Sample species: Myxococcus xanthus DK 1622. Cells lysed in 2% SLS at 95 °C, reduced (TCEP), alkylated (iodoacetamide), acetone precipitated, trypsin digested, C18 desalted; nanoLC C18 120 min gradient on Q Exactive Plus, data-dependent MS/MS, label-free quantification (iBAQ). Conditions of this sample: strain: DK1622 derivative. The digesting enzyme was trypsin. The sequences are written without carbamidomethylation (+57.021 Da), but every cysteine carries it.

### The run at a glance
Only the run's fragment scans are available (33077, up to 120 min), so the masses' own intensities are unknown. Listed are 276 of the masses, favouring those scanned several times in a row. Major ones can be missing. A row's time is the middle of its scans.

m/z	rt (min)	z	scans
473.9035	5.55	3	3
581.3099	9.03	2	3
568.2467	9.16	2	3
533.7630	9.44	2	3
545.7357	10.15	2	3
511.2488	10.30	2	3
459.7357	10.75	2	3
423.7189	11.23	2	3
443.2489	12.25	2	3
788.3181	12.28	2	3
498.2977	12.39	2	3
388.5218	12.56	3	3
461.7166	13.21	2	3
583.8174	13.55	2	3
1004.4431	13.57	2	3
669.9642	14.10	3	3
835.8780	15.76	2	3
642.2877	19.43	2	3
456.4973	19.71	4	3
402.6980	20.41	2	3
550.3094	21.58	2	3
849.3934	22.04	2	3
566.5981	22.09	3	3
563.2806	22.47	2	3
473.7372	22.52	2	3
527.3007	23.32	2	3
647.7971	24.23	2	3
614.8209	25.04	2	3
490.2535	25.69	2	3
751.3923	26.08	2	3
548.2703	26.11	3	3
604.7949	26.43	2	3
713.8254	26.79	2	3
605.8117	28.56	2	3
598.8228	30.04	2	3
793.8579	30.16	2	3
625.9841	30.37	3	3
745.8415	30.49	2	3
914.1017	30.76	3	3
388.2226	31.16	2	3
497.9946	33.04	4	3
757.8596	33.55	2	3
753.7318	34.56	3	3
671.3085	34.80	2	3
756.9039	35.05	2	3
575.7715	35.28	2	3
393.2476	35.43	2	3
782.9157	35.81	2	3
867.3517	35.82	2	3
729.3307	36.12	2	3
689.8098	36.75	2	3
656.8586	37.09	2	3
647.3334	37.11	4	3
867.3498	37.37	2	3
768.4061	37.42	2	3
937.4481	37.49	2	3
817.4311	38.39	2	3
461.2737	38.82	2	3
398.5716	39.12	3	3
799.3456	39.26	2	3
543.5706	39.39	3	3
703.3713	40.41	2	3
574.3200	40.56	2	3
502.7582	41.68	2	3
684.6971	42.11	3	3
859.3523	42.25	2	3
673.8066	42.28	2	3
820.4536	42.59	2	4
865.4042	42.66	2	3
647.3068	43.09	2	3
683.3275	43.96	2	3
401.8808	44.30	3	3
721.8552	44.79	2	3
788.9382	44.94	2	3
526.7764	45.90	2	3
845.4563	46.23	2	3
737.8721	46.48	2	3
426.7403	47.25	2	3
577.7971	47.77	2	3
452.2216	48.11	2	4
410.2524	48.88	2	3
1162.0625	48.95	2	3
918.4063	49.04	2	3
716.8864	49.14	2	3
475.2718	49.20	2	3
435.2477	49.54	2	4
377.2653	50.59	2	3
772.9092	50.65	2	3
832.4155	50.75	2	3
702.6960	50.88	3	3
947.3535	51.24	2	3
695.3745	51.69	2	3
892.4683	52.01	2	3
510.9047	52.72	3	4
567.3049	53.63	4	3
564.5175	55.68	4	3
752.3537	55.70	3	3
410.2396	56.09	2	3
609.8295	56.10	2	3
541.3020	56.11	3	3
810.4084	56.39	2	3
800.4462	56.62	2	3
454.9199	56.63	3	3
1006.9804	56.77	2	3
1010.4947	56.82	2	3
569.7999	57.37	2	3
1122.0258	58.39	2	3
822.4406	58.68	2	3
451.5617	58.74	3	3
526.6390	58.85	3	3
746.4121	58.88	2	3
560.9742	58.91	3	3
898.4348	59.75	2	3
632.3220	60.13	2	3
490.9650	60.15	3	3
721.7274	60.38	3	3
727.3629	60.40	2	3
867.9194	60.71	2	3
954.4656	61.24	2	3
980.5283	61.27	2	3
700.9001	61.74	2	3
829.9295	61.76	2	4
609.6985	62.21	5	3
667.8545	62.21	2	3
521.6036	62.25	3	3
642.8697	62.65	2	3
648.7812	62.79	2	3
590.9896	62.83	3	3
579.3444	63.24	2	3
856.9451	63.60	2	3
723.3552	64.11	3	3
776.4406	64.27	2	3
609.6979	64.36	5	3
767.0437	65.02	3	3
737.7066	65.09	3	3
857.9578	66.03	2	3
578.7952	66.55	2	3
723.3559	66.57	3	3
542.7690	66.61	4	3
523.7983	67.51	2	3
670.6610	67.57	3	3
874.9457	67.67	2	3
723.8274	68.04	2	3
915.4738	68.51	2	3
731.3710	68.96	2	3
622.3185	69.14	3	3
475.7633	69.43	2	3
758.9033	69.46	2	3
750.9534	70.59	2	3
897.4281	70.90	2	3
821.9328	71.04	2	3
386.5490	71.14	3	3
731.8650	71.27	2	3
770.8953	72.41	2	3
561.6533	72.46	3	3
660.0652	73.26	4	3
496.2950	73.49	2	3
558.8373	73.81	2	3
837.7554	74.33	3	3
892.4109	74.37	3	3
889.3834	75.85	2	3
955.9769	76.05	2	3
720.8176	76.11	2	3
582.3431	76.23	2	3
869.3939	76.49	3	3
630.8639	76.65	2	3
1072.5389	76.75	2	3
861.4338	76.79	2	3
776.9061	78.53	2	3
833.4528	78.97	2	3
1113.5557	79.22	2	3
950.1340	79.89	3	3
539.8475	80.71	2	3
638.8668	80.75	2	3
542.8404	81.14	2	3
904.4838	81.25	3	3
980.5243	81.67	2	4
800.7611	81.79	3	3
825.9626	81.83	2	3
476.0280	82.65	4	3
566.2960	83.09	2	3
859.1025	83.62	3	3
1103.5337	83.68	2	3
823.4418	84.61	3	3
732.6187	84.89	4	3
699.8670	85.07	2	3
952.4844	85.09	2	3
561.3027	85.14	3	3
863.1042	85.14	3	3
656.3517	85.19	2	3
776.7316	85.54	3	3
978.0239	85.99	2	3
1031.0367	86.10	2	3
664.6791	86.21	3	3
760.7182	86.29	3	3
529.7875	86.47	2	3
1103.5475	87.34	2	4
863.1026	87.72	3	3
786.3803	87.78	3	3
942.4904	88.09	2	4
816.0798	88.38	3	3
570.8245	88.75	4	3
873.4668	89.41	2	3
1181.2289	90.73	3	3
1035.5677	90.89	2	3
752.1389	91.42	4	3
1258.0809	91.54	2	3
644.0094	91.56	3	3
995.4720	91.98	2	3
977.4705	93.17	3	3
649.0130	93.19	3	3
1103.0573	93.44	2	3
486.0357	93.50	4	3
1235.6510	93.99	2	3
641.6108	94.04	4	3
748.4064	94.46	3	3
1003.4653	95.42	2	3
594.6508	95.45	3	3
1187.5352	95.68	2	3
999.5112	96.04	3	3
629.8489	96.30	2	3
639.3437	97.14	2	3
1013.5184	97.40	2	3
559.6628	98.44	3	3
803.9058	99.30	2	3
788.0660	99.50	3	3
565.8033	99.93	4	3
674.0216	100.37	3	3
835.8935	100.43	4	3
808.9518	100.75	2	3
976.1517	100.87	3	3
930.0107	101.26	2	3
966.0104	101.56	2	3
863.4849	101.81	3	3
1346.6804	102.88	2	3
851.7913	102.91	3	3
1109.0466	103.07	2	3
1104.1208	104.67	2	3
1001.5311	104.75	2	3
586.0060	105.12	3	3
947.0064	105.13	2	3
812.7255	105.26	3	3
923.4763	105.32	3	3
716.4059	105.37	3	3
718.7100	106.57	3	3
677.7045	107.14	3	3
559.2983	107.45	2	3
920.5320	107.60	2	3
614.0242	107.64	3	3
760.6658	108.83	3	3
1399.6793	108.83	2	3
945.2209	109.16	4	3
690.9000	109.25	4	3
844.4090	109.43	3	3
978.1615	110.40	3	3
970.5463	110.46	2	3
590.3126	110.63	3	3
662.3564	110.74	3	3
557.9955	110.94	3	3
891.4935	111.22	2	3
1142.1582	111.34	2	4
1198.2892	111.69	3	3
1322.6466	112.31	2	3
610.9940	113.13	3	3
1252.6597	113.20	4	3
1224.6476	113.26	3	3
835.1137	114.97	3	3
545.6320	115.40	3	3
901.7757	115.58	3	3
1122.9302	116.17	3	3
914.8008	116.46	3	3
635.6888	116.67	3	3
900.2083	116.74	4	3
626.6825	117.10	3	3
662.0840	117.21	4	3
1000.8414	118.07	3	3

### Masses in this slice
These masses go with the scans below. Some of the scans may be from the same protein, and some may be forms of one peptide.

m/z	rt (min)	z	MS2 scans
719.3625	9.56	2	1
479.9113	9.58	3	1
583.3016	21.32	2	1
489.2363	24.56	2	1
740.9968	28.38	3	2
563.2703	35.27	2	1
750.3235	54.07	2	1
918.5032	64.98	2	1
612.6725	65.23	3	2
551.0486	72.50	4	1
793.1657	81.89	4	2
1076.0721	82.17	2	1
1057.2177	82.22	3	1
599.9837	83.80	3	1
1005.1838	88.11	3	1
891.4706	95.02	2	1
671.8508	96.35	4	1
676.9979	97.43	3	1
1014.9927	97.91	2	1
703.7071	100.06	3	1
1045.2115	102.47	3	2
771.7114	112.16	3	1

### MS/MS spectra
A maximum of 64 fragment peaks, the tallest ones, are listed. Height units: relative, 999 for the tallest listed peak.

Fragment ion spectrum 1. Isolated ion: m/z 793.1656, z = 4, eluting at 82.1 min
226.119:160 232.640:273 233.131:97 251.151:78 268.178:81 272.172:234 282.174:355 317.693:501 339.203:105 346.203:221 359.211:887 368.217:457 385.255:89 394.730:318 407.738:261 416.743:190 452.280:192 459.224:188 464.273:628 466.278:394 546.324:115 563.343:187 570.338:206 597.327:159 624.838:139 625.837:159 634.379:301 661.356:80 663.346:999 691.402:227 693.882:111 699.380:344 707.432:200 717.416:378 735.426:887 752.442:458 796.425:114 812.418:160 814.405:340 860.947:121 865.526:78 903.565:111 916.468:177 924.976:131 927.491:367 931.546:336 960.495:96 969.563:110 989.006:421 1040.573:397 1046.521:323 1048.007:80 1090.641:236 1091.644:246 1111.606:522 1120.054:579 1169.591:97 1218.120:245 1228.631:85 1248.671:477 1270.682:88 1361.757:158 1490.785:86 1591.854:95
Proposed sequence: RGIHVATPVFDGAQETEIHALLDEGQLPR (confidence 99%)
Source protein: DNA-directed RNA polymerase subunit beta (rpoB, Q1D7U3)
Annotation: {"b4^2+": 232.640, "int IH": 251.151, "y2": 272.172, "b5^2+": 282.174, "b6^2+": 317.693, "int QLP": 339.203, "b7-18^2+": 359.211, "b7^2+": 368.217, "y3": 385.255, "b8-18^2+": 407.738, "b8^2+": 416.743, "int PVFD": 459.224, "b4": 464.273, "b9^2+": 466.278, "b5": 563.343, "y5": 570.338, "b11^2+": 597.327, "y11^2+": 624.838, "b12^2+": 625.837, "b6": 634.379, "b13^2+": 661.356, "y6": 699.380, "a7": 707.432, "b7-18": 717.416, "b7": 735.426, "y14^2+": 796.425, "y22^3+": 812.418, "y7": 814.405, "y15^2+": 860.947, "y16-17^2+": 916.468, "y16^2+": 924.976, "y8": 927.491, "b9": 931.546, "y17^2+": 960.495, "y18^2+": 989.006, "y9": 1040.573, "y19^2+": 1046.521, "y10": 1111.606, "y20^2+": 1120.054, "y21^2+": 1169.591, "y22^2+": 1218.120, "y11": 1248.671, "y12": 1361.757, "y13": 1490.785, "y14": 1591.854}

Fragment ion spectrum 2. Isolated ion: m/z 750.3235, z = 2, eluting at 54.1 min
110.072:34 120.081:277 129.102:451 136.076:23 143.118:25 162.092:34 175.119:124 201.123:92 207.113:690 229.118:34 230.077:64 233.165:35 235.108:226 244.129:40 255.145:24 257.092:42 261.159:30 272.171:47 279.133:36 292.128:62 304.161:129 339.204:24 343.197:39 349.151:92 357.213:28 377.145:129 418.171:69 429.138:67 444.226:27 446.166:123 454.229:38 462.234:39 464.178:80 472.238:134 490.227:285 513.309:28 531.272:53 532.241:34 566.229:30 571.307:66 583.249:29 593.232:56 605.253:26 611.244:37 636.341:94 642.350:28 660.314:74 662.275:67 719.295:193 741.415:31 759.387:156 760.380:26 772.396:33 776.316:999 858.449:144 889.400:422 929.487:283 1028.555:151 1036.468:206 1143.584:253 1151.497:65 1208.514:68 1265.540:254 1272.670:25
Proposed sequence: SFGGDFLGGGDGEER (confidence 99%)
Source protein: DNA-directed RNA polymerase subunit beta (rpoB, Q1D7U3)
Annotation: {"imm. F": 120.081, "y1": 175.119, "a2": 207.113, "int GGD": 230.077, "int FL-28": 233.165, "b2": 235.108, "int FL": 261.159, "b3": 292.128, "y2": 304.161, "b4": 349.151, "int FGGD": 377.145, "b5-18": 446.166, "b5": 464.178, "y4": 490.227, "a6": 583.249, "b6-18": 593.232, "y5": 605.253, "b6": 611.244, "y6": 662.275, "y7": 719.295, "y8": 776.316, "y9": 889.400, "y10": 1036.468, "y11": 1151.497, "y12": 1208.514, "y13": 1265.540}
Likely interfering peptide: DLKDVAVVEQMPR [z=2] - b2 229.118, y2 272.171, b3 357.213, b4 472.238, y4 531.272, b5 571.307, b6 642.350, y5 660.314, b7 741.415, y6 759.387, y7 858.449, y8 929.487, y9 1028.555, y10 1143.584

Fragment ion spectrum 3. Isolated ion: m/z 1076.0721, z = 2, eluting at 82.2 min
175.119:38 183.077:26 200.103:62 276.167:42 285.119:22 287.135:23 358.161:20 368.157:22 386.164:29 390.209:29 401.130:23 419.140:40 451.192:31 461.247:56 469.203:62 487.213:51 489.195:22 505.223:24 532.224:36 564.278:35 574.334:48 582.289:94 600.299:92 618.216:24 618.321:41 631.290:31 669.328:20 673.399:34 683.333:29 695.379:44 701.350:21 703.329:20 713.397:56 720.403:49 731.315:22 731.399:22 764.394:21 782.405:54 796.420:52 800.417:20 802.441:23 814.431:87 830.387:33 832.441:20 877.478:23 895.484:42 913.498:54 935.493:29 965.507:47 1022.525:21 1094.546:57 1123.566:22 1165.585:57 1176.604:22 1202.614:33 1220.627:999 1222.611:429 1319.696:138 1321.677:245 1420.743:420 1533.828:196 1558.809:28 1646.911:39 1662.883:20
Proposed sequence: SGGTTTLLTVPTSGGTPSTLFR (confidence 90%)
Source protein: Lipoprotein (MXAN_0283, Q1DFL0)
Annotation: {"y1": 175.119, "b4-18": 285.119, "b5-18": 386.164, "b6-18": 487.213, "b6": 505.223, "b7-18": 600.299, "y6": 720.403, "b8": 731.399, "b9-18": 814.431, "b9": 832.441, "b10-18": 913.498, "y9": 935.493, "y10": 1022.525, "y11": 1123.566, "y12-18": 1202.614, "y12": 1220.627, "y13": 1319.696, "y14": 1420.743, "y15": 1533.828, "y16": 1646.911}
Likely interfering peptide: AQSSDEIVVGAEYEVLANTR [z=2] - b2 200.103, y2 276.167, b3 287.135, y3 390.209, y4 461.247, b5 489.195, y5 574.334, y6 673.399, y7 802.441, b8 830.387, y8 965.507, y9 1094.546, y10 1165.585, y11 1222.611, y12 1321.677

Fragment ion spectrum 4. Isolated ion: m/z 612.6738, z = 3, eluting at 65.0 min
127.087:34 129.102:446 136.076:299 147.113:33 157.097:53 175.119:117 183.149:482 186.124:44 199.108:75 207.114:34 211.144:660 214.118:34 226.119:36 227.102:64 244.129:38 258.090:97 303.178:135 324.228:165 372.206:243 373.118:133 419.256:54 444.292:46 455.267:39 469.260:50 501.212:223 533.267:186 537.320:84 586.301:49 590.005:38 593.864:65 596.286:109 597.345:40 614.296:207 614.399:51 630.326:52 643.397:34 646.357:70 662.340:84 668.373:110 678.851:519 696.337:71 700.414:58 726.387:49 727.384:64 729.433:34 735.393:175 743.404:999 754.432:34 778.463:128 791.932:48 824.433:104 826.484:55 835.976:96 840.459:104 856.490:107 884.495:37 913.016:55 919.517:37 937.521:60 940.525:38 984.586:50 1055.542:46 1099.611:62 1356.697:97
Proposed sequence: GVPLLPCDKIPITEQR (confidence 99%)
Source protein: Cyclic nucleotide-binding domain protein (MXAN_6249, Q1CYZ5)
Annotation: {"a2": 129.102, "b2": 157.097, "y1": 175.119, "int PL-28": 183.149, "int PL": 211.144, "int DK": 244.129, "int PC": 258.090, "y2": 303.178, "int PLL": 324.228, "y6^2+": 372.206, "int PCD": 373.118, "int PCDK": 501.212, "y4": 533.267, "int PCDKI": 614.296, "y10^2+": 630.326, "y5": 646.357, "y11^2+": 678.851, "int PLLPCD": 696.337, "y12^2+": 735.393, "y6": 743.404, "y13^2+": 791.932, "y14^2+": 840.459, "y7": 856.490, "y8": 984.586, "y9": 1099.611, "y11": 1356.697}

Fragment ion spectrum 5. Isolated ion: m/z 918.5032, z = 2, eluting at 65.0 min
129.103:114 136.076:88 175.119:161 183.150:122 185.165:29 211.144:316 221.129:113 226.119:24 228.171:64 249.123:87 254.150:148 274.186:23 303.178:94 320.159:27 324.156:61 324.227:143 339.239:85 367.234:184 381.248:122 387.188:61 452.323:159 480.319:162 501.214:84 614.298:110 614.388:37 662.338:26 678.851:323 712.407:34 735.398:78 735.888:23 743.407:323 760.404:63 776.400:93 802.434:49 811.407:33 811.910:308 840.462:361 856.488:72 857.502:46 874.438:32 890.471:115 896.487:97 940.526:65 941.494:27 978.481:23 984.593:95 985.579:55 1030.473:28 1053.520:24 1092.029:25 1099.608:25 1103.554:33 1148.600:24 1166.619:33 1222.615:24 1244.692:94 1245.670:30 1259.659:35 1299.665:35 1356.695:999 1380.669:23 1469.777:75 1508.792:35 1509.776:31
The same neutral mass as scan 4, in a different charge state and at about the same time. Shared peaks include that scan's y6, y7, y8, y9, y11, y11^2+, y12^2+ and y14^2+.
Proposed sequence: GVPLLPCDKIPITEQR (confidence 99%)
Source protein: Cyclic nucleotide-binding domain protein (MXAN_6249, Q1CYZ5)
Annotation: {"a2": 129.103, "y1": 175.119, "int PL-28": 183.150, "int PL": 211.144, "b3": 254.150, "y2": 303.178, "int PLL": 324.227, "a4": 339.239, "b4": 367.234, "a5": 452.323, "b5": 480.319, "int PCDK": 501.214, "int PCDKI": 614.298, "y11^2+": 678.851, "y12^2+": 735.398, "y6": 743.407, "y14^2+": 840.462, "y7": 856.488, "y8": 984.593, "y9": 1099.608, "y11": 1356.695, "y12": 1469.777}

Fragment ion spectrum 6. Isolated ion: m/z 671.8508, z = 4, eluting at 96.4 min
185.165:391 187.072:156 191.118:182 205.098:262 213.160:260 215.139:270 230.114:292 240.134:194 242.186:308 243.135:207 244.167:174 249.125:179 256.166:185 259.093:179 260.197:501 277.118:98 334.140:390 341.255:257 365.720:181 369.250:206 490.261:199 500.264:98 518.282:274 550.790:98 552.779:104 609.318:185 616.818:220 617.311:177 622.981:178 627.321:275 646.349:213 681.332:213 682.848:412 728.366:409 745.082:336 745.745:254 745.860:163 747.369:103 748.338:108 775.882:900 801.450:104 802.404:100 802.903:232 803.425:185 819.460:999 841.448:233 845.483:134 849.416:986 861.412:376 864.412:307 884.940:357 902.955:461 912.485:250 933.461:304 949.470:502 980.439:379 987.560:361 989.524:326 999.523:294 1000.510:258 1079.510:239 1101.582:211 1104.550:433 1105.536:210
Proposed sequence: LKVIYSDPAFGEFLDKLDDEEIK (confidence 99%)
Source protein: DNA-directed RNA polymerase subunit beta (rpoB, Q1D7U3)
Annotation: {"int VI-28": 185.165, "int GE": 187.072, "int FG": 205.098, "int VI": 213.160, "int EI-28": 215.139, "b2": 242.186, "int EI": 243.135, "int EF-28": 249.125, "int EE": 259.093, "y2": 260.197, "int EF": 277.118, "int FGE": 334.140, "b3": 341.255, "y4-18": 500.264, "y4": 518.282, "y9^2+": 552.779, "y10^2+": 609.318, "b17^3+": 646.349, "y11^2+": 682.848, "y12^2+": 747.369, "y6": 748.338, "y13^2+": 775.882, "b7-18": 801.450, "b7": 819.460, "y14^2+": 849.416, "y7": 861.412, "y15^2+": 884.940, "b16^2+": 912.485, "y16^2+": 933.461, "b9": 987.560, "y8": 989.524, "y9": 1104.550}
Likely interfering peptide: TQEAHVQGEVLEEMTSAITHSLDR [z=4] - b2 230.114, y4 490.261, y5 627.321, y6 728.366, y7 841.448, b9 980.439, y9 999.523, b10 1079.510

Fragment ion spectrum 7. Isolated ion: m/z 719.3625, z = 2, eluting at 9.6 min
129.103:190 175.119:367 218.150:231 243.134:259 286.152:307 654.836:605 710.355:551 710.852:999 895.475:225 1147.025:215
Proposed sequence: ERQEHELINNR (confidence 90%)
Source protein: Cyclic nucleotide-binding domain protein (MXAN_6249, Q1CYZ5)
Annotation: {"y1": 175.119, "int EL": 243.134, "b2": 286.152, "y10^2+": 654.836, "prec-18^2+": 710.355, "prec-17^2+": 710.852, "y7": 895.475}

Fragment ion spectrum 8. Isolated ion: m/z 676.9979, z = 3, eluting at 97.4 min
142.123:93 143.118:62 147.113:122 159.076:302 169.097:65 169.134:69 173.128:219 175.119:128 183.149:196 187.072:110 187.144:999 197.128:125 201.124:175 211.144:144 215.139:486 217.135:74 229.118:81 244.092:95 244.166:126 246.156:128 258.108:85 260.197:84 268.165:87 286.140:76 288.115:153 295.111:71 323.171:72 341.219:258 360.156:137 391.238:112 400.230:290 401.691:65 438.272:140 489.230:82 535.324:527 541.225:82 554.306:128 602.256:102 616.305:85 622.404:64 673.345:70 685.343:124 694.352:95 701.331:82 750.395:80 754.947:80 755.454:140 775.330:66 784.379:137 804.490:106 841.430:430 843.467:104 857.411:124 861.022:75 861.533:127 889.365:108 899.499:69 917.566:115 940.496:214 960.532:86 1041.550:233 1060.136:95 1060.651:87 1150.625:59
Proposed sequence: TGEPFDQNVTVGVMYMLK (confidence 99%)
Source protein: DNA-directed RNA polymerase subunit beta (rpoB, Q1D7U3)
Annotation: {"y1": 147.113, "b2": 159.076, "y2": 260.197, "b3": 288.115, "int PFD": 360.156, "y3": 391.238, "y4": 554.306, "int PFDQN": 602.256, "y5": 685.343, "b7": 775.330, "y7": 841.430, "b8": 889.365, "y8": 940.496, "y9": 1041.550}

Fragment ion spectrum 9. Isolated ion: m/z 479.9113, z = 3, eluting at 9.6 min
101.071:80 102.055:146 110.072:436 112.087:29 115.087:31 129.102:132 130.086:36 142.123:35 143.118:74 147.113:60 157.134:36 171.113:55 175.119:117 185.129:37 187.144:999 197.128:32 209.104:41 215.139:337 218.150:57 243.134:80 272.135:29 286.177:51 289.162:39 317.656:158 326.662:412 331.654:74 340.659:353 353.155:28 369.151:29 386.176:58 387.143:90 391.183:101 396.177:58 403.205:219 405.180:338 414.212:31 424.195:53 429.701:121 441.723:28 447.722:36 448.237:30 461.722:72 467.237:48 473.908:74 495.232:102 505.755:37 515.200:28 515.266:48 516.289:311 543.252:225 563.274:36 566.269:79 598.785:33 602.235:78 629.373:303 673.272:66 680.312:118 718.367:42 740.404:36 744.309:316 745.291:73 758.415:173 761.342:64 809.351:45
Proposed sequence: ERQEHELINNR (confidence 99%)
Source protein: Cyclic nucleotide-binding domain protein (MXAN_6249, Q1CYZ5)
Annotation: {"imm. Q": 101.071, "a1": 102.055, "imm. H": 110.072, "imm. R-17": 112.087, "y1": 175.119, "int EL-28": 215.139, "int EL": 243.134, "y2": 289.162, "b5-18^2+": 331.654, "b5^2+": 340.659, "y3-17": 386.176, "b6-18^2+": 396.177, "y3": 403.205, "b6^2+": 405.180, "b3": 414.212, "y7^2+": 448.237, "b7^2+": 461.722, "prec-18^3+": 473.908, "y4": 516.289, "b4": 543.252, "y5": 629.373, "b5": 680.312, "y6-18": 740.404, "y6": 758.415, "b6": 809.351}

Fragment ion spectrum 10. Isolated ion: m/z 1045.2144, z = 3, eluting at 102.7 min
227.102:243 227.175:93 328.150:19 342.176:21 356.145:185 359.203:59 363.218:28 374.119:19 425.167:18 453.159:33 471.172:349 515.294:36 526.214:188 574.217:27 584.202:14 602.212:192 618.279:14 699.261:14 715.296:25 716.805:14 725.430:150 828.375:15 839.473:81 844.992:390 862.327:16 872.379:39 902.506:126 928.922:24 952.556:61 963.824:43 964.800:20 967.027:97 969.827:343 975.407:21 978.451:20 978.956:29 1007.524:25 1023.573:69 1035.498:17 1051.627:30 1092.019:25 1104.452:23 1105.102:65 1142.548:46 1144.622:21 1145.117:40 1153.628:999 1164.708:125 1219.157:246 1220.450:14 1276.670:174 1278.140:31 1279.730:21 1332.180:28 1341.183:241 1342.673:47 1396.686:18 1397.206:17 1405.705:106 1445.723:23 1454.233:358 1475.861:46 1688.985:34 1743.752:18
Proposed sequence: ILPEEDMPYLEDGRPVDIVLNPLGVPSR (confidence 99%)
Source protein: DNA-directed RNA polymerase subunit beta (rpoB, Q1D7U3)
Annotation: {"int PE": 227.102, "b2": 227.175, "y3-17": 342.176, "int PEE": 356.145, "y3": 359.203, "y7^2+": 363.218, "int EED": 374.119, "int PEED": 471.172, "y5": 515.294, "int PEEDM": 602.212, "int PYLED": 618.279, "int PEEDMP": 699.261, "y7": 725.430, "b7": 828.375, "y8": 839.473, "y16^2+": 844.992, "y17^2+": 902.506, "y9": 952.556, "y18^2+": 967.027, "y26^3+": 969.827, "y27^3+": 1007.524, "y19^2+": 1023.573, "y10": 1051.627, "y20^2+": 1105.102, "y21-18^2+": 1144.622, "y21-17^2+": 1145.117, "y21^2+": 1153.628, "y11": 1164.708, "y22^2+": 1219.157, "y23^2+": 1276.670, "y12": 1279.730, "y24-18^2+": 1332.180, "y24^2+": 1341.183, "y25^2+": 1405.705, "y26-17^2+": 1445.723, "y26^2+": 1454.233, "y14": 1475.861, "y16": 1688.985}

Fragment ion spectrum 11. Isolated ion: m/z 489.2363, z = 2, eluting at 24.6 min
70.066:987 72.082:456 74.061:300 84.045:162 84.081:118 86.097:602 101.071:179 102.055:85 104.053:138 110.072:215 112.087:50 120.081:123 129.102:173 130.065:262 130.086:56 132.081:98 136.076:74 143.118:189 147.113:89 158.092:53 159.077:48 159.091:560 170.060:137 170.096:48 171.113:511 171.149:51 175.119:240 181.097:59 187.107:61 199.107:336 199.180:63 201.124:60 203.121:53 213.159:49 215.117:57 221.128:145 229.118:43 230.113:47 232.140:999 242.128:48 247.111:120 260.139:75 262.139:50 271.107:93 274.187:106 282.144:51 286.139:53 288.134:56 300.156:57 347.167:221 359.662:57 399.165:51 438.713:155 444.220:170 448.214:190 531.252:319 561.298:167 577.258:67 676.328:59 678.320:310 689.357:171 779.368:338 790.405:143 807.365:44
Proposed sequence: TPTFSPDGR (confidence 99%)
Source protein: Lipoprotein (MXAN_0283, Q1DFL0)
Annotation: {"imm. P": 70.066, "a1": 74.061, "imm. R-17": 112.087, "imm. F": 120.081, "y1-17": 158.092, "a2": 171.113, "y1": 175.119, "b2-18": 181.097, "b2": 199.107, "y2": 232.140, "b3-18": 282.144, "b3": 300.156, "y3": 347.167, "y8^2+": 438.713, "y4": 444.220, "y5": 531.252, "y6": 678.320, "y7": 779.368}

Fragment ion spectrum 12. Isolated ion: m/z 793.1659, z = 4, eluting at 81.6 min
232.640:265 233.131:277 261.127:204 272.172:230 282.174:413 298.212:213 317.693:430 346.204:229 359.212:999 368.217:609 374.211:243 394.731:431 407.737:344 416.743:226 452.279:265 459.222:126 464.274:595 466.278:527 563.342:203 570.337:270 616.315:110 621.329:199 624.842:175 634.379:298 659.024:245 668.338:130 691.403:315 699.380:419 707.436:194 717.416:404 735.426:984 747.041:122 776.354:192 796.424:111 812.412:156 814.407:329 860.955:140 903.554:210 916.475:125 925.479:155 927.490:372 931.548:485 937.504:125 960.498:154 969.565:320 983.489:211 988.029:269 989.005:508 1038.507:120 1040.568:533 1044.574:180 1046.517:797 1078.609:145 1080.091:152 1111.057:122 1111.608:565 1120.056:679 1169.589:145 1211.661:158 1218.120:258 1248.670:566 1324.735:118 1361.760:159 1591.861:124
Same precursor as scan 1. The peaks in common include scan 1's y15^2+, y17^2+, y18^2+, y19^2+, y20^2+, y21^2+, y22^2+ and y22^3+.
Proposed sequence: RGIHVATPVFDGAQETEIHALLDEGQLPR (confidence 99%)
Source protein: DNA-directed RNA polymerase subunit beta (rpoB, Q1D7U3)
Annotation: {"b4^2+": 232.640, "y2": 272.172, "b5^2+": 282.174, "int ALL": 298.212, "b6^2+": 317.693, "b7-18^2+": 359.212, "b7^2+": 368.217, "b8-18^2+": 407.737, "b8^2+": 416.743, "int PVFD": 459.222, "b4": 464.274, "b9^2+": 466.278, "b5": 563.342, "y5": 570.337, "y11^2+": 624.842, "b6": 634.379, "y6": 699.380, "a7": 707.436, "b7-18": 717.416, "b7": 735.426, "y20^3+": 747.041, "y14^2+": 796.424, "y22^3+": 812.412, "y7": 814.407, "y15^2+": 860.955, "a9": 903.554, "y8": 927.490, "b9": 931.548, "y17^2+": 960.498, "y18^2+": 989.005, "y9": 1040.568, "y19^2+": 1046.517, "b10": 1078.609, "y20-18^2+": 1111.057, "y10": 1111.608, "y20^2+": 1120.056, "y21^2+": 1169.589, "y22^2+": 1218.120, "y11": 1248.670, "y12": 1361.760}

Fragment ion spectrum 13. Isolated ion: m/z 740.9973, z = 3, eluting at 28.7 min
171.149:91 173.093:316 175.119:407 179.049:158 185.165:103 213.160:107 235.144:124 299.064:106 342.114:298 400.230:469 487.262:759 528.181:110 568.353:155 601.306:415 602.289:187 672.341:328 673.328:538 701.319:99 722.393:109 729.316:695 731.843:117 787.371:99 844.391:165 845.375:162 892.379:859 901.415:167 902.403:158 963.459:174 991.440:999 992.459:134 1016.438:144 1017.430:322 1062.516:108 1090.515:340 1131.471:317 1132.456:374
Proposed sequence: EDDRNVYVVDDGGDANSPQR (confidence 99%)
Source protein: Lipoprotein (MXAN_0283, Q1DFL0)
Annotation: {"y1": 175.119, "y3": 400.230, "y4": 487.262, "y5": 601.306, "y6": 672.341, "a6": 701.319, "b6": 729.316, "y7": 787.371, "y8": 844.391, "b7": 892.379, "y9": 901.415, "a8": 963.459, "b8": 991.440, "y10": 1016.438, "a9": 1062.516, "b9": 1090.515, "y11": 1131.471}

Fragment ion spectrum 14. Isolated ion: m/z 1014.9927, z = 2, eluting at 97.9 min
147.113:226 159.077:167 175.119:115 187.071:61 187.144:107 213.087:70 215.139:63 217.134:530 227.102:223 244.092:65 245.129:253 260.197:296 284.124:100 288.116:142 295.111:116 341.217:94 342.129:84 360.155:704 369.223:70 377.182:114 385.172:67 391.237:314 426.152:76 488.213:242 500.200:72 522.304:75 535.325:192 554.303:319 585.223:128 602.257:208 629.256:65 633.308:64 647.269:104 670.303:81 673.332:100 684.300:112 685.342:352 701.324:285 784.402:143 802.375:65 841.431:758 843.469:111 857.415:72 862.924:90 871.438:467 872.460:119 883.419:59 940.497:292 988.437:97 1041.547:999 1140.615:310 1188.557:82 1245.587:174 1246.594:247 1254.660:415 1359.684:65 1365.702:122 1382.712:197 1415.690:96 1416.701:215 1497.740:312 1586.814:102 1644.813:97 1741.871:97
Same neutral mass as scan 8, at another charge and at about the same time. Recurring here: that scan's y1, y2, y3, y4, y5, y7, y8 and y9.
Proposed sequence: TGEPFDQNVTVGVMYMLK (confidence 99%)
Source protein: DNA-directed RNA polymerase subunit beta (rpoB, Q1D7U3)
Annotation: {"y1": 147.113, "b2": 159.077, "int GE": 187.071, "int PF-28": 217.134, "int EP": 227.102, "int DQ": 244.092, "int PF": 245.129, "y2": 260.197, "int GEP": 284.124, "b3": 288.116, "int MY": 295.111, "int PFD": 360.155, "b4": 385.172, "y3": 391.237, "int MYM": 426.152, "int PFDQ": 488.213, "y4": 554.303, "int PFDQN": 602.257, "b6-18": 629.256, "b6": 647.269, "y5": 685.342, "int PFDQNV": 701.324, "y7": 841.431, "y15-17^2+": 862.924, "y15^2+": 871.438, "y8": 940.497, "b9": 988.437, "y9": 1041.547, "y10": 1140.615, "b11": 1188.557, "y11": 1254.660, "y12-17": 1365.702, "y12": 1382.712, "y13": 1497.740, "y14": 1644.813, "y15": 1741.871}

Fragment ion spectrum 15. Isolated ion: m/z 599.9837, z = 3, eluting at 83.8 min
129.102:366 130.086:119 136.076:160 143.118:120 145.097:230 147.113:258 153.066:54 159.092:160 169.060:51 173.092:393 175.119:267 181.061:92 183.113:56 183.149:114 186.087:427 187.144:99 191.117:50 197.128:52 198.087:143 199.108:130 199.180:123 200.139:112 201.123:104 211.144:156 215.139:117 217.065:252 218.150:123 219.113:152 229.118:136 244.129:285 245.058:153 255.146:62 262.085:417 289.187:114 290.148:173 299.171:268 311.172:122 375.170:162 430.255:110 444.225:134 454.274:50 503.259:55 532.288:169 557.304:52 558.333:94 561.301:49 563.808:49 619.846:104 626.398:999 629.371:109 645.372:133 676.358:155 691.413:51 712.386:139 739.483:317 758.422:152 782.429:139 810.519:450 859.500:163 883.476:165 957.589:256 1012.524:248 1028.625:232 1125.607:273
Proposed sequence: M[Oxidation]NIGQILETHLGWAAK (confidence 99%)
Source protein: DNA-directed RNA polymerase subunit beta (rpoB, Q1D7U3)
Annotation: {"y1-18": 129.102, "y1-17": 130.086, "y3^2+": 145.097, "y1": 147.113, "imm. W": 159.092, "b2-64": 198.087, "y2-18": 200.139, "y2-17": 201.123, "y2": 218.150, "b2-17": 245.058, "b2": 262.085, "y3": 289.187, "int IGQ": 299.171, "b3-64": 311.172, "b3": 375.170, "y5": 532.288, "y11^2+": 619.846, "y6": 645.372, "y13^2+": 712.386, "y7": 782.429, "y8": 883.476, "y9": 1012.524, "y10": 1125.607}
Likely interfering peptide: TAAFALPILQR [z=2] - b2 173.092, y1 175.119, b3 244.129, y5 626.398, y6 739.483, y7 810.519, y8 957.589, y9 1028.625

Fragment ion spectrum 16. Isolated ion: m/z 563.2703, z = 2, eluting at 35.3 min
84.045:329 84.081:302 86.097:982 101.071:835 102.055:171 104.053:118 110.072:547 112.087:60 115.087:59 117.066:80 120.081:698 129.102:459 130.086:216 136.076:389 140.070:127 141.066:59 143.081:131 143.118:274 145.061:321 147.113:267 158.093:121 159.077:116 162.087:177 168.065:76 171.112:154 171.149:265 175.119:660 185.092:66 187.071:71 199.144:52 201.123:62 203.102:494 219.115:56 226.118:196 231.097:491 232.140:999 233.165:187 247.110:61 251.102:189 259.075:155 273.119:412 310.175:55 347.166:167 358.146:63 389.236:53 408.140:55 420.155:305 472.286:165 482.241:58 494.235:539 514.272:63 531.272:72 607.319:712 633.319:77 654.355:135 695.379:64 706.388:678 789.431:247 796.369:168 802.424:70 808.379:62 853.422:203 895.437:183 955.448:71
Proposed sequence: SGQM[Oxidation]VLFDGR (confidence 99%)
Source protein: DNA-directed RNA polymerase subunit beta (rpoB, Q1D7U3)
Annotation: {"imm. Q-17": 84.045, "imm. L/I": 86.097, "imm. Q": 101.071, "imm. M": 104.053, "imm. R-17": 112.087, "a2": 117.066, "imm. F": 120.081, "b2": 145.061, "y1-17": 158.093, "y1": 175.119, "int M[Oxidation]V-28": 219.115, "y2": 232.140, "int M[Oxidation]V": 247.110, "b3": 273.119, "y3": 347.166, "b4": 420.155, "y8-18^2+": 482.241, "y4": 494.235, "prec-64^2+": 531.272, "y5": 607.319, "y6": 706.388, "y7": 853.422}

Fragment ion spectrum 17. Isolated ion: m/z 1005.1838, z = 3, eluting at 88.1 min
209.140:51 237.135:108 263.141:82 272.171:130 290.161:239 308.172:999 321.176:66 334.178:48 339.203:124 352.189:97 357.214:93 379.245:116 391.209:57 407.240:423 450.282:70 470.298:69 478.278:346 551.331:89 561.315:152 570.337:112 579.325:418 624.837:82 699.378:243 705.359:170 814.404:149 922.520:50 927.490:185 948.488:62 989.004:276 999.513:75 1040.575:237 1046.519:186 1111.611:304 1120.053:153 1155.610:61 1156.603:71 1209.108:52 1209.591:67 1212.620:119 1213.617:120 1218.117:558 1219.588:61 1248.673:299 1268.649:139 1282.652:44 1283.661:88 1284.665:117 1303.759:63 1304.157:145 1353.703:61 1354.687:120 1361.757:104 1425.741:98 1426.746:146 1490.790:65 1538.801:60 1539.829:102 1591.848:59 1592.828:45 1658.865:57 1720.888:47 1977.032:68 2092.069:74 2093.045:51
Against scan 1, the neutral mass is about 156.10 Da lighter. The peaks in common include scan 1's y11^2+, y12, y13, y14, y18^2+, y19^2+, y20^2+ and y22^2+. Moved by the same mass: that scan's b4 to 308.172 (b3 here), b5 to 407.240 (b4 here), b6 to 478.278 (b5 here), b7 to 579.325 (b6 here).
Proposed sequence: GIHVATPVFDGAQETEIHALLDEGQLPR (confidence 99%)
Source protein: DNA-directed RNA polymerase subunit beta (rpoB, Q1D7U3)
Annotation: {"int HV-28": 209.140, "int HV": 237.135, "y2": 272.171, "b3": 308.172, "int QLP": 339.203, "a4": 379.245, "b4": 407.240, "a5": 450.282, "b5": 478.278, "a6": 551.331, "b6-18": 561.315, "y5": 570.337, "b6": 579.325, "y11^2+": 624.837, "y6": 699.378, "y7": 814.404, "b9": 922.520, "y8": 927.490, "y26^3+": 948.488, "y18^2+": 989.004, "prec-17^3+": 999.513, "y9": 1040.575, "y19^2+": 1046.519, "y10": 1111.611, "y20^2+": 1120.053, "y22-18^2+": 1209.108, "y22-17^2+": 1209.591, "b23-18^2+": 1213.617, "y22^2+": 1218.117, "y11": 1248.673, "y23^2+": 1268.649, "y24^2+": 1304.157, "y25^2+": 1353.703, "y12": 1361.757, "y13": 1490.790, "y14": 1591.848, "y15": 1720.888}
Likely interfering peptide: GLSVIIAAAGGAAHLPGMVSSK [z=2] - y3 321.176, b4 357.214, b5 470.298, y7 705.359, y14 1282.652

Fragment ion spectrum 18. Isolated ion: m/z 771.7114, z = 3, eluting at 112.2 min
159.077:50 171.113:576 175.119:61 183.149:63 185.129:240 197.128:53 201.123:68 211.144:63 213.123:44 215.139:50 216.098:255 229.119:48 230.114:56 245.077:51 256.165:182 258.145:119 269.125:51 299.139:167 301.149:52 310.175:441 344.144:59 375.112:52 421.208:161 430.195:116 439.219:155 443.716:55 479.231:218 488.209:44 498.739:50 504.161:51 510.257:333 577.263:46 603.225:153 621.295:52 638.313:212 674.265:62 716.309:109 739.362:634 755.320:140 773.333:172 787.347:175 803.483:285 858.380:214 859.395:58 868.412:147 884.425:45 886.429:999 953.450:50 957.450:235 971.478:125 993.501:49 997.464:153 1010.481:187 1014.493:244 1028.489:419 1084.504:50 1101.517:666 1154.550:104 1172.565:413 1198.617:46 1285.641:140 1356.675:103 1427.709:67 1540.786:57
Proposed sequence: GLSGDDEVIAALASQFTQAEYK (confidence 99%)
Source protein: Cyclic nucleotide-binding domain protein (MXAN_6249, Q1CYZ5)
Annotation: {"int AS": 159.077, "b2": 171.113, "int IA": 185.129, "int LS": 201.123, "int SQ": 216.098, "int EV": 229.119, "int TQ": 230.114, "int DE": 245.077, "int IAA": 256.165, "b3": 258.145, "int TQA": 301.149, "y2": 310.175, "int DEV": 344.144, "int SGDD": 375.112, "y3-18": 421.208, "b5": 430.195, "y3": 439.219, "y7^2+": 443.716, "y8-18^2+": 498.739, "y4": 510.257, "y5-17": 621.295, "y5": 638.313, "b7": 674.265, "y6": 739.362, "b8-18": 755.320, "b8": 773.333, "b9-18": 868.412, "b9": 886.429, "b10": 957.450, "y8-17": 997.464, "b11-18": 1010.481, "y8": 1014.493, "b11": 1028.489, "y9-17": 1084.504, "y9": 1101.517, "y10-18": 1154.550, "y10": 1172.565, "y11": 1285.641, "y12": 1356.675, "b15": 1427.709, "y14": 1540.786}

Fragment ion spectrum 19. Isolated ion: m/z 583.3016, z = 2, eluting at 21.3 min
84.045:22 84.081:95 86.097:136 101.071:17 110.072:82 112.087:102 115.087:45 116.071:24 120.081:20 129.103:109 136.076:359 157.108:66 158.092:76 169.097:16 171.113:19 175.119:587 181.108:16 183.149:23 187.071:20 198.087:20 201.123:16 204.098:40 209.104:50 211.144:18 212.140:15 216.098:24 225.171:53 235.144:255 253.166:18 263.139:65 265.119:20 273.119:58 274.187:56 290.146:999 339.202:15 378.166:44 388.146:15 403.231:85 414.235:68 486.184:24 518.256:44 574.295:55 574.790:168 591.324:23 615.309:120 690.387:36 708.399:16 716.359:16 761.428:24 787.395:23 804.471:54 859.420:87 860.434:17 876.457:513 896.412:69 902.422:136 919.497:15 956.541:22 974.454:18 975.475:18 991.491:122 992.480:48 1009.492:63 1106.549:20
Proposed sequence: RLSYAVADDR (confidence 99%)
Source protein: Cyclic nucleotide-binding domain protein (MXAN_6249, Q1CYZ5)
Annotation: {"imm. L/I": 86.097, "imm. R-17": 112.087, "imm. Y": 136.076, "y1-18": 157.108, "y1-17": 158.092, "int AV": 171.113, "y1": 175.119, "int AD": 187.071, "int LS": 201.123, "b2-17": 253.166, "y2-17": 273.119, "y2": 290.146, "y3-17": 388.146, "prec-18^2+": 574.295, "prec-17^2+": 574.790, "b5": 591.324, "b6": 690.387, "b7": 761.428, "b8": 876.457, "y8": 896.412, "b9-17": 974.454, "b9": 991.491, "y9": 1009.492}

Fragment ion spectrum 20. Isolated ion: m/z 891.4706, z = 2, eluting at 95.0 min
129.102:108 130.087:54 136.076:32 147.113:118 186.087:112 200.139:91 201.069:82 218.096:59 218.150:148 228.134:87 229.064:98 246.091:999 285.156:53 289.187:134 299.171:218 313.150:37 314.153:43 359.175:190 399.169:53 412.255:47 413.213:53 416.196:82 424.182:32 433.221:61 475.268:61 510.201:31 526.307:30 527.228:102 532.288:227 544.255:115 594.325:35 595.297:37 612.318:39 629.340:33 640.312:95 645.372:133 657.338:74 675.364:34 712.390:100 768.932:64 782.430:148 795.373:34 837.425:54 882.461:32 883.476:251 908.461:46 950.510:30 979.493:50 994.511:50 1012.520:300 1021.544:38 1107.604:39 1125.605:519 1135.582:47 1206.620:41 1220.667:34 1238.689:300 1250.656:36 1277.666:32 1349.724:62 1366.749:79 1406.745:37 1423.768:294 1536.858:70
Compared with scan 15, the neutral mass is about 16.00 Da lighter. Shared peaks include that scan's y3, y5, y6, y7, y8, y9, y10 and y13^2+. Shifted by that mass: scan 15's b2 to 246.091, b3 to 359.175.
Proposed sequence: MNIGQILETHLGWAAK (confidence 99%)
Source protein: DNA-directed RNA polymerase subunit beta (rpoB, Q1D7U3)
Annotation: {"y1-18": 129.102, "y1-17": 130.087, "y1": 147.113, "int GQ": 186.087, "y2-18": 200.139, "a2": 218.096, "y2": 218.150, "int NI": 228.134, "b2-17": 229.064, "b2": 246.091, "int NIG": 285.156, "y3": 289.187, "int IGQ": 299.171, "b3": 359.175, "b4-17": 399.169, "int IGQI": 412.255, "int NIGQ": 413.213, "b4": 416.196, "y4": 475.268, "b5-17": 527.228, "y5": 532.288, "b5": 544.255, "a6": 629.340, "b6-17": 640.312, "y6": 645.372, "b6": 657.338, "y12-17^2+": 675.364, "y13^2+": 712.390, "y14^2+": 768.932, "y7": 782.430, "prec-18^2+": 882.461, "y8": 883.476, "y9-18": 994.511, "y9": 1012.520, "y10-18": 1107.604, "y10": 1125.605, "y11": 1238.689, "b11": 1250.656, "y12-17": 1349.724, "y12": 1366.749, "y13-17": 1406.745, "y13": 1423.768, "y14": 1536.858}

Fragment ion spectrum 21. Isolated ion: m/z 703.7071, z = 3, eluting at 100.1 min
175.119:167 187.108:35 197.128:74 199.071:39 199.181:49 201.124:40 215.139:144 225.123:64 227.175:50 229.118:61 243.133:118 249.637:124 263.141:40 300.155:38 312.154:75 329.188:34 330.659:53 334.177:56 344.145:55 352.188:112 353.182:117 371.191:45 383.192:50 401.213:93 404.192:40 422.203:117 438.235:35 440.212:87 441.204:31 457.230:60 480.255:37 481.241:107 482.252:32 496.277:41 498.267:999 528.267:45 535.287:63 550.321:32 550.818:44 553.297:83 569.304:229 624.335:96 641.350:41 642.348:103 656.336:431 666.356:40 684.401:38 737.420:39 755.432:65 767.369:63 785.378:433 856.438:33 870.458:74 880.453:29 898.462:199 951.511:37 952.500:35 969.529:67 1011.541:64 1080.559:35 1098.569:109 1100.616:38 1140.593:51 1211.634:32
Proposed sequence: ELQSLALDVELLESAPPER (confidence 99%)
Source protein: DNA-directed RNA polymerase subunit beta (rpoB, Q1D7U3)
Annotation: {"y1": 175.119, "int LL-28": 199.181, "int SL": 201.124, "a2": 215.139, "b2-18": 225.123, "int LL": 227.175, "int LD": 229.118, "b2": 243.133, "y4^2+": 249.637, "int ALD": 300.155, "int DVE": 344.145, "b3-18": 353.182, "b3": 371.191, "y3": 401.213, "b4-18": 440.212, "int LDVE": 457.230, "y4-18": 480.255, "y4-17": 481.241, "y4": 498.267, "b5-18": 553.297, "y5": 569.304, "b6-18": 624.335, "b6": 642.348, "y6": 656.336, "b7-18": 737.420, "b7": 755.432, "y7-18": 767.369, "y7": 785.378, "b8": 870.458, "y8-18": 880.453, "y8": 898.462, "b9-18": 951.511, "b9-17": 952.500, "b9": 969.529, "y9": 1011.541, "b10-18": 1080.559, "b10": 1098.569, "y10": 1140.593}

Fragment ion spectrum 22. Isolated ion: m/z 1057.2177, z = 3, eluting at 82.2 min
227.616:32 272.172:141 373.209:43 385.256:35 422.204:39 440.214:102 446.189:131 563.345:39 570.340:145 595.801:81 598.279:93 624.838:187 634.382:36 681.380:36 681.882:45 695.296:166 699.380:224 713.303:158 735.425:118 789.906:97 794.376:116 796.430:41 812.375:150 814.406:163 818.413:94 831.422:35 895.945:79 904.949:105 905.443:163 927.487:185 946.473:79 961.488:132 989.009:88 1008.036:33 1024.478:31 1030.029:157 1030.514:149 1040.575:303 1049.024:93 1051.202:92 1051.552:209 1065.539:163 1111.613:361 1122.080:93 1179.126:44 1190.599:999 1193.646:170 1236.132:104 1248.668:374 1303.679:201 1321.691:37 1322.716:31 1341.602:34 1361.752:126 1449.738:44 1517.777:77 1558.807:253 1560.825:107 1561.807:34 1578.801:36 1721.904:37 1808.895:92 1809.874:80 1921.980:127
The same neutral mass as scan 1, in a different charge state and at about the same time. Shared peaks include that scan's y8, y9, y10, y11, y11^2+, y12, y14^2+ and y18^2+.
Proposed sequence: RGIHVATPVFDGAQETEIHALLDEGQLPR (confidence 99%)
Source protein: DNA-directed RNA polymerase subunit beta (rpoB, Q1D7U3)
Annotation: {"y2": 272.172, "y3": 385.256, "b5": 563.345, "y5": 570.340, "y11^2+": 624.838, "b6": 634.382, "y12^2+": 681.380, "y12^2+ iso1": 681.882, "y6": 699.380, "b7": 735.425, "b15^2+": 789.906, "y14^2+": 796.430, "y7": 814.406, "b16-18^2+": 831.422, "b17-18^2+": 895.945, "b17^2+": 904.949, "y8": 927.487, "b18^2+": 961.488, "y18^2+": 989.009, "b19^2+": 1030.029, "y9": 1040.575, "prec-18^3+": 1051.202, "prec-17^3+": 1051.552, "b20^2+": 1065.539, "y10": 1111.613, "b21^2+": 1122.080, "b11": 1193.646, "b23^2+": 1236.132, "y11": 1248.668, "b13-18": 1303.679, "b13": 1321.691, "y12": 1361.752, "b15": 1578.801, "b17": 1808.895, "b18": 1921.980}

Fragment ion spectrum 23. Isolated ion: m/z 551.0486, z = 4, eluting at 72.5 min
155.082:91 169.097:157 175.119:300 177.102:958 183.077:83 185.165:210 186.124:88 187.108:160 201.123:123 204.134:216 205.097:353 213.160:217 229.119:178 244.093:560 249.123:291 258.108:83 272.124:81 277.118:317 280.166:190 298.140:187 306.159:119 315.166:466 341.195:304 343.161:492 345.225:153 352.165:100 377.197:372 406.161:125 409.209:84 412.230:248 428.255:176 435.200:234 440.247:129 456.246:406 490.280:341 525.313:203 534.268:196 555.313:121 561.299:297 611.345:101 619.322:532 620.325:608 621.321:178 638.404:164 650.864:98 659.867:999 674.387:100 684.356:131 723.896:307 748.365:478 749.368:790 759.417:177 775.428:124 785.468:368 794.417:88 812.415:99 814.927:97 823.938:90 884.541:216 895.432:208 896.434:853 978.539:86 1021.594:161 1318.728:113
Proposed sequence: AGDVIVEAGAPAEHVFLLAHGK (confidence 99%)
Source protein: Cyclic nucleotide-binding domain protein (MXAN_6249, Q1CYZ5)
Annotation: {"y2-18": 186.124, "y2-17": 187.108, "y2": 204.134, "b3": 244.093, "int EAG": 258.108, "int GDV": 272.124, "int PAE": 298.140, "a4": 315.166, "y3": 341.195, "b4": 343.161, "y4": 412.230, "int PAEH": 435.200, "y12^3+": 440.247, "b5": 456.246, "y5": 525.313, "int PAEHV": 534.268, "b6": 555.313, "y11^2+": 611.345, "y6": 638.404, "y12-18^2+": 650.864, "y12^2+": 659.867, "b7": 684.356, "y14^2+": 723.896, "y15^2+": 759.417, "y7": 785.468, "b9": 812.415, "y16-18^2+": 814.927, "y16^2+": 823.938, "y8": 884.541, "y9": 1021.594, "y12": 1318.728}
Likely interfering peptide: GFFEEIAMR [z=2] - y1 175.119, b2 205.097, y2 306.159, b3 352.165, y3 377.197, y4 490.280, y5 619.322, y6 748.365, y7 895.432

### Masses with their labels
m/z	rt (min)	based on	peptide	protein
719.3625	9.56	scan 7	ERQEHELINNR	Cyclic nucleotide-binding domain protein (Q1CYZ5)
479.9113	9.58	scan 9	ERQEHELINNR	Cyclic nucleotide-binding domain protein (Q1CYZ5)
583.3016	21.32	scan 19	RLSYAVADDR	Cyclic nucleotide-binding domain protein (Q1CYZ5)
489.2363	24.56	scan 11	TPTFSPDGR	Lipoprotein (Q1DFL0)
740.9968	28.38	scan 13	EDDRNVYVVDDGGDANSPQR	Lipoprotein (Q1DFL0)
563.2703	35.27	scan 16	SGQM[Oxidation]VLFDGR	rpoB
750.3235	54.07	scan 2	SFGGDFLGGGDGEER	rpoB
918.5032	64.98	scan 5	GVPLLPCDKIPITEQR	Cyclic nucleotide-binding domain protein (Q1CYZ5)
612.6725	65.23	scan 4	GVPLLPCDKIPITEQR	Cyclic nucleotide-binding domain protein (Q1CYZ5)
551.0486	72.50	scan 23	AGDVIVEAGAPAEHVFLLAHGK	Cyclic nucleotide-binding domain protein (Q1CYZ5)
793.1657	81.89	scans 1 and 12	RGIHVATPVFDGAQETEIHALLDEGQLPR	rpoB
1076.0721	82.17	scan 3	SGGTTTLLTVPTSGGTPSTLFR	Lipoprotein (Q1DFL0)
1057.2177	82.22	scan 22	RGIHVATPVFDGAQETEIHALLDEGQLPR	rpoB
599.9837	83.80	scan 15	M[Oxidation]NIGQILETHLGWAAK	rpoB
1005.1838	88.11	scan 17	GIHVATPVFDGAQETEIHALLDEGQLPR	rpoB
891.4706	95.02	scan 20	MNIGQILETHLGWAAK	rpoB
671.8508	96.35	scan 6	LKVIYSDPAFGEFLDKLDDEEIK	rpoB
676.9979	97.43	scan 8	TGEPFDQNVTVGVMYMLK	rpoB
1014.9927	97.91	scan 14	TGEPFDQNVTVGVMYMLK	rpoB
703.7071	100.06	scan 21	ELQSLALDVELLESAPPER	rpoB
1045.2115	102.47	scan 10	ILPEEDMPYLEDGRPVDIVLNPLGVPSR	rpoB
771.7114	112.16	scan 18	GLSGDDEVIAALASQFTQAEYK	Cyclic nucleotide-binding domain protein (Q1CYZ5)

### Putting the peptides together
- Scans 1, 2, 6, 8, 10, 12, 14, 15, 16, 17, 20, 21 and 22: 9 peptides of DNA-directed RNA polymerase subunit beta (rpoB, Q1D7U3). These scans cover residues 1120-1163, 1186-1208, 1216-1272, 1367-1385 and 1388-1402 of its 1408 residues.
- Scans 3, 11 and 13: 3 peptides of Lipoprotein (MXAN_0283, Q1DFL0). These scans cover residues 48-67, 92-113 and 128-136 of its 320 residues.
- Scans 4, 5, 7, 9, 18, 19 and 23: 5 peptides of Cyclic nucleotide-binding domain protein (MXAN_6249, Q1CYZ5). These scans cover residues 61-70, 95-138, 292-302 and 377-392 of its 465 residues.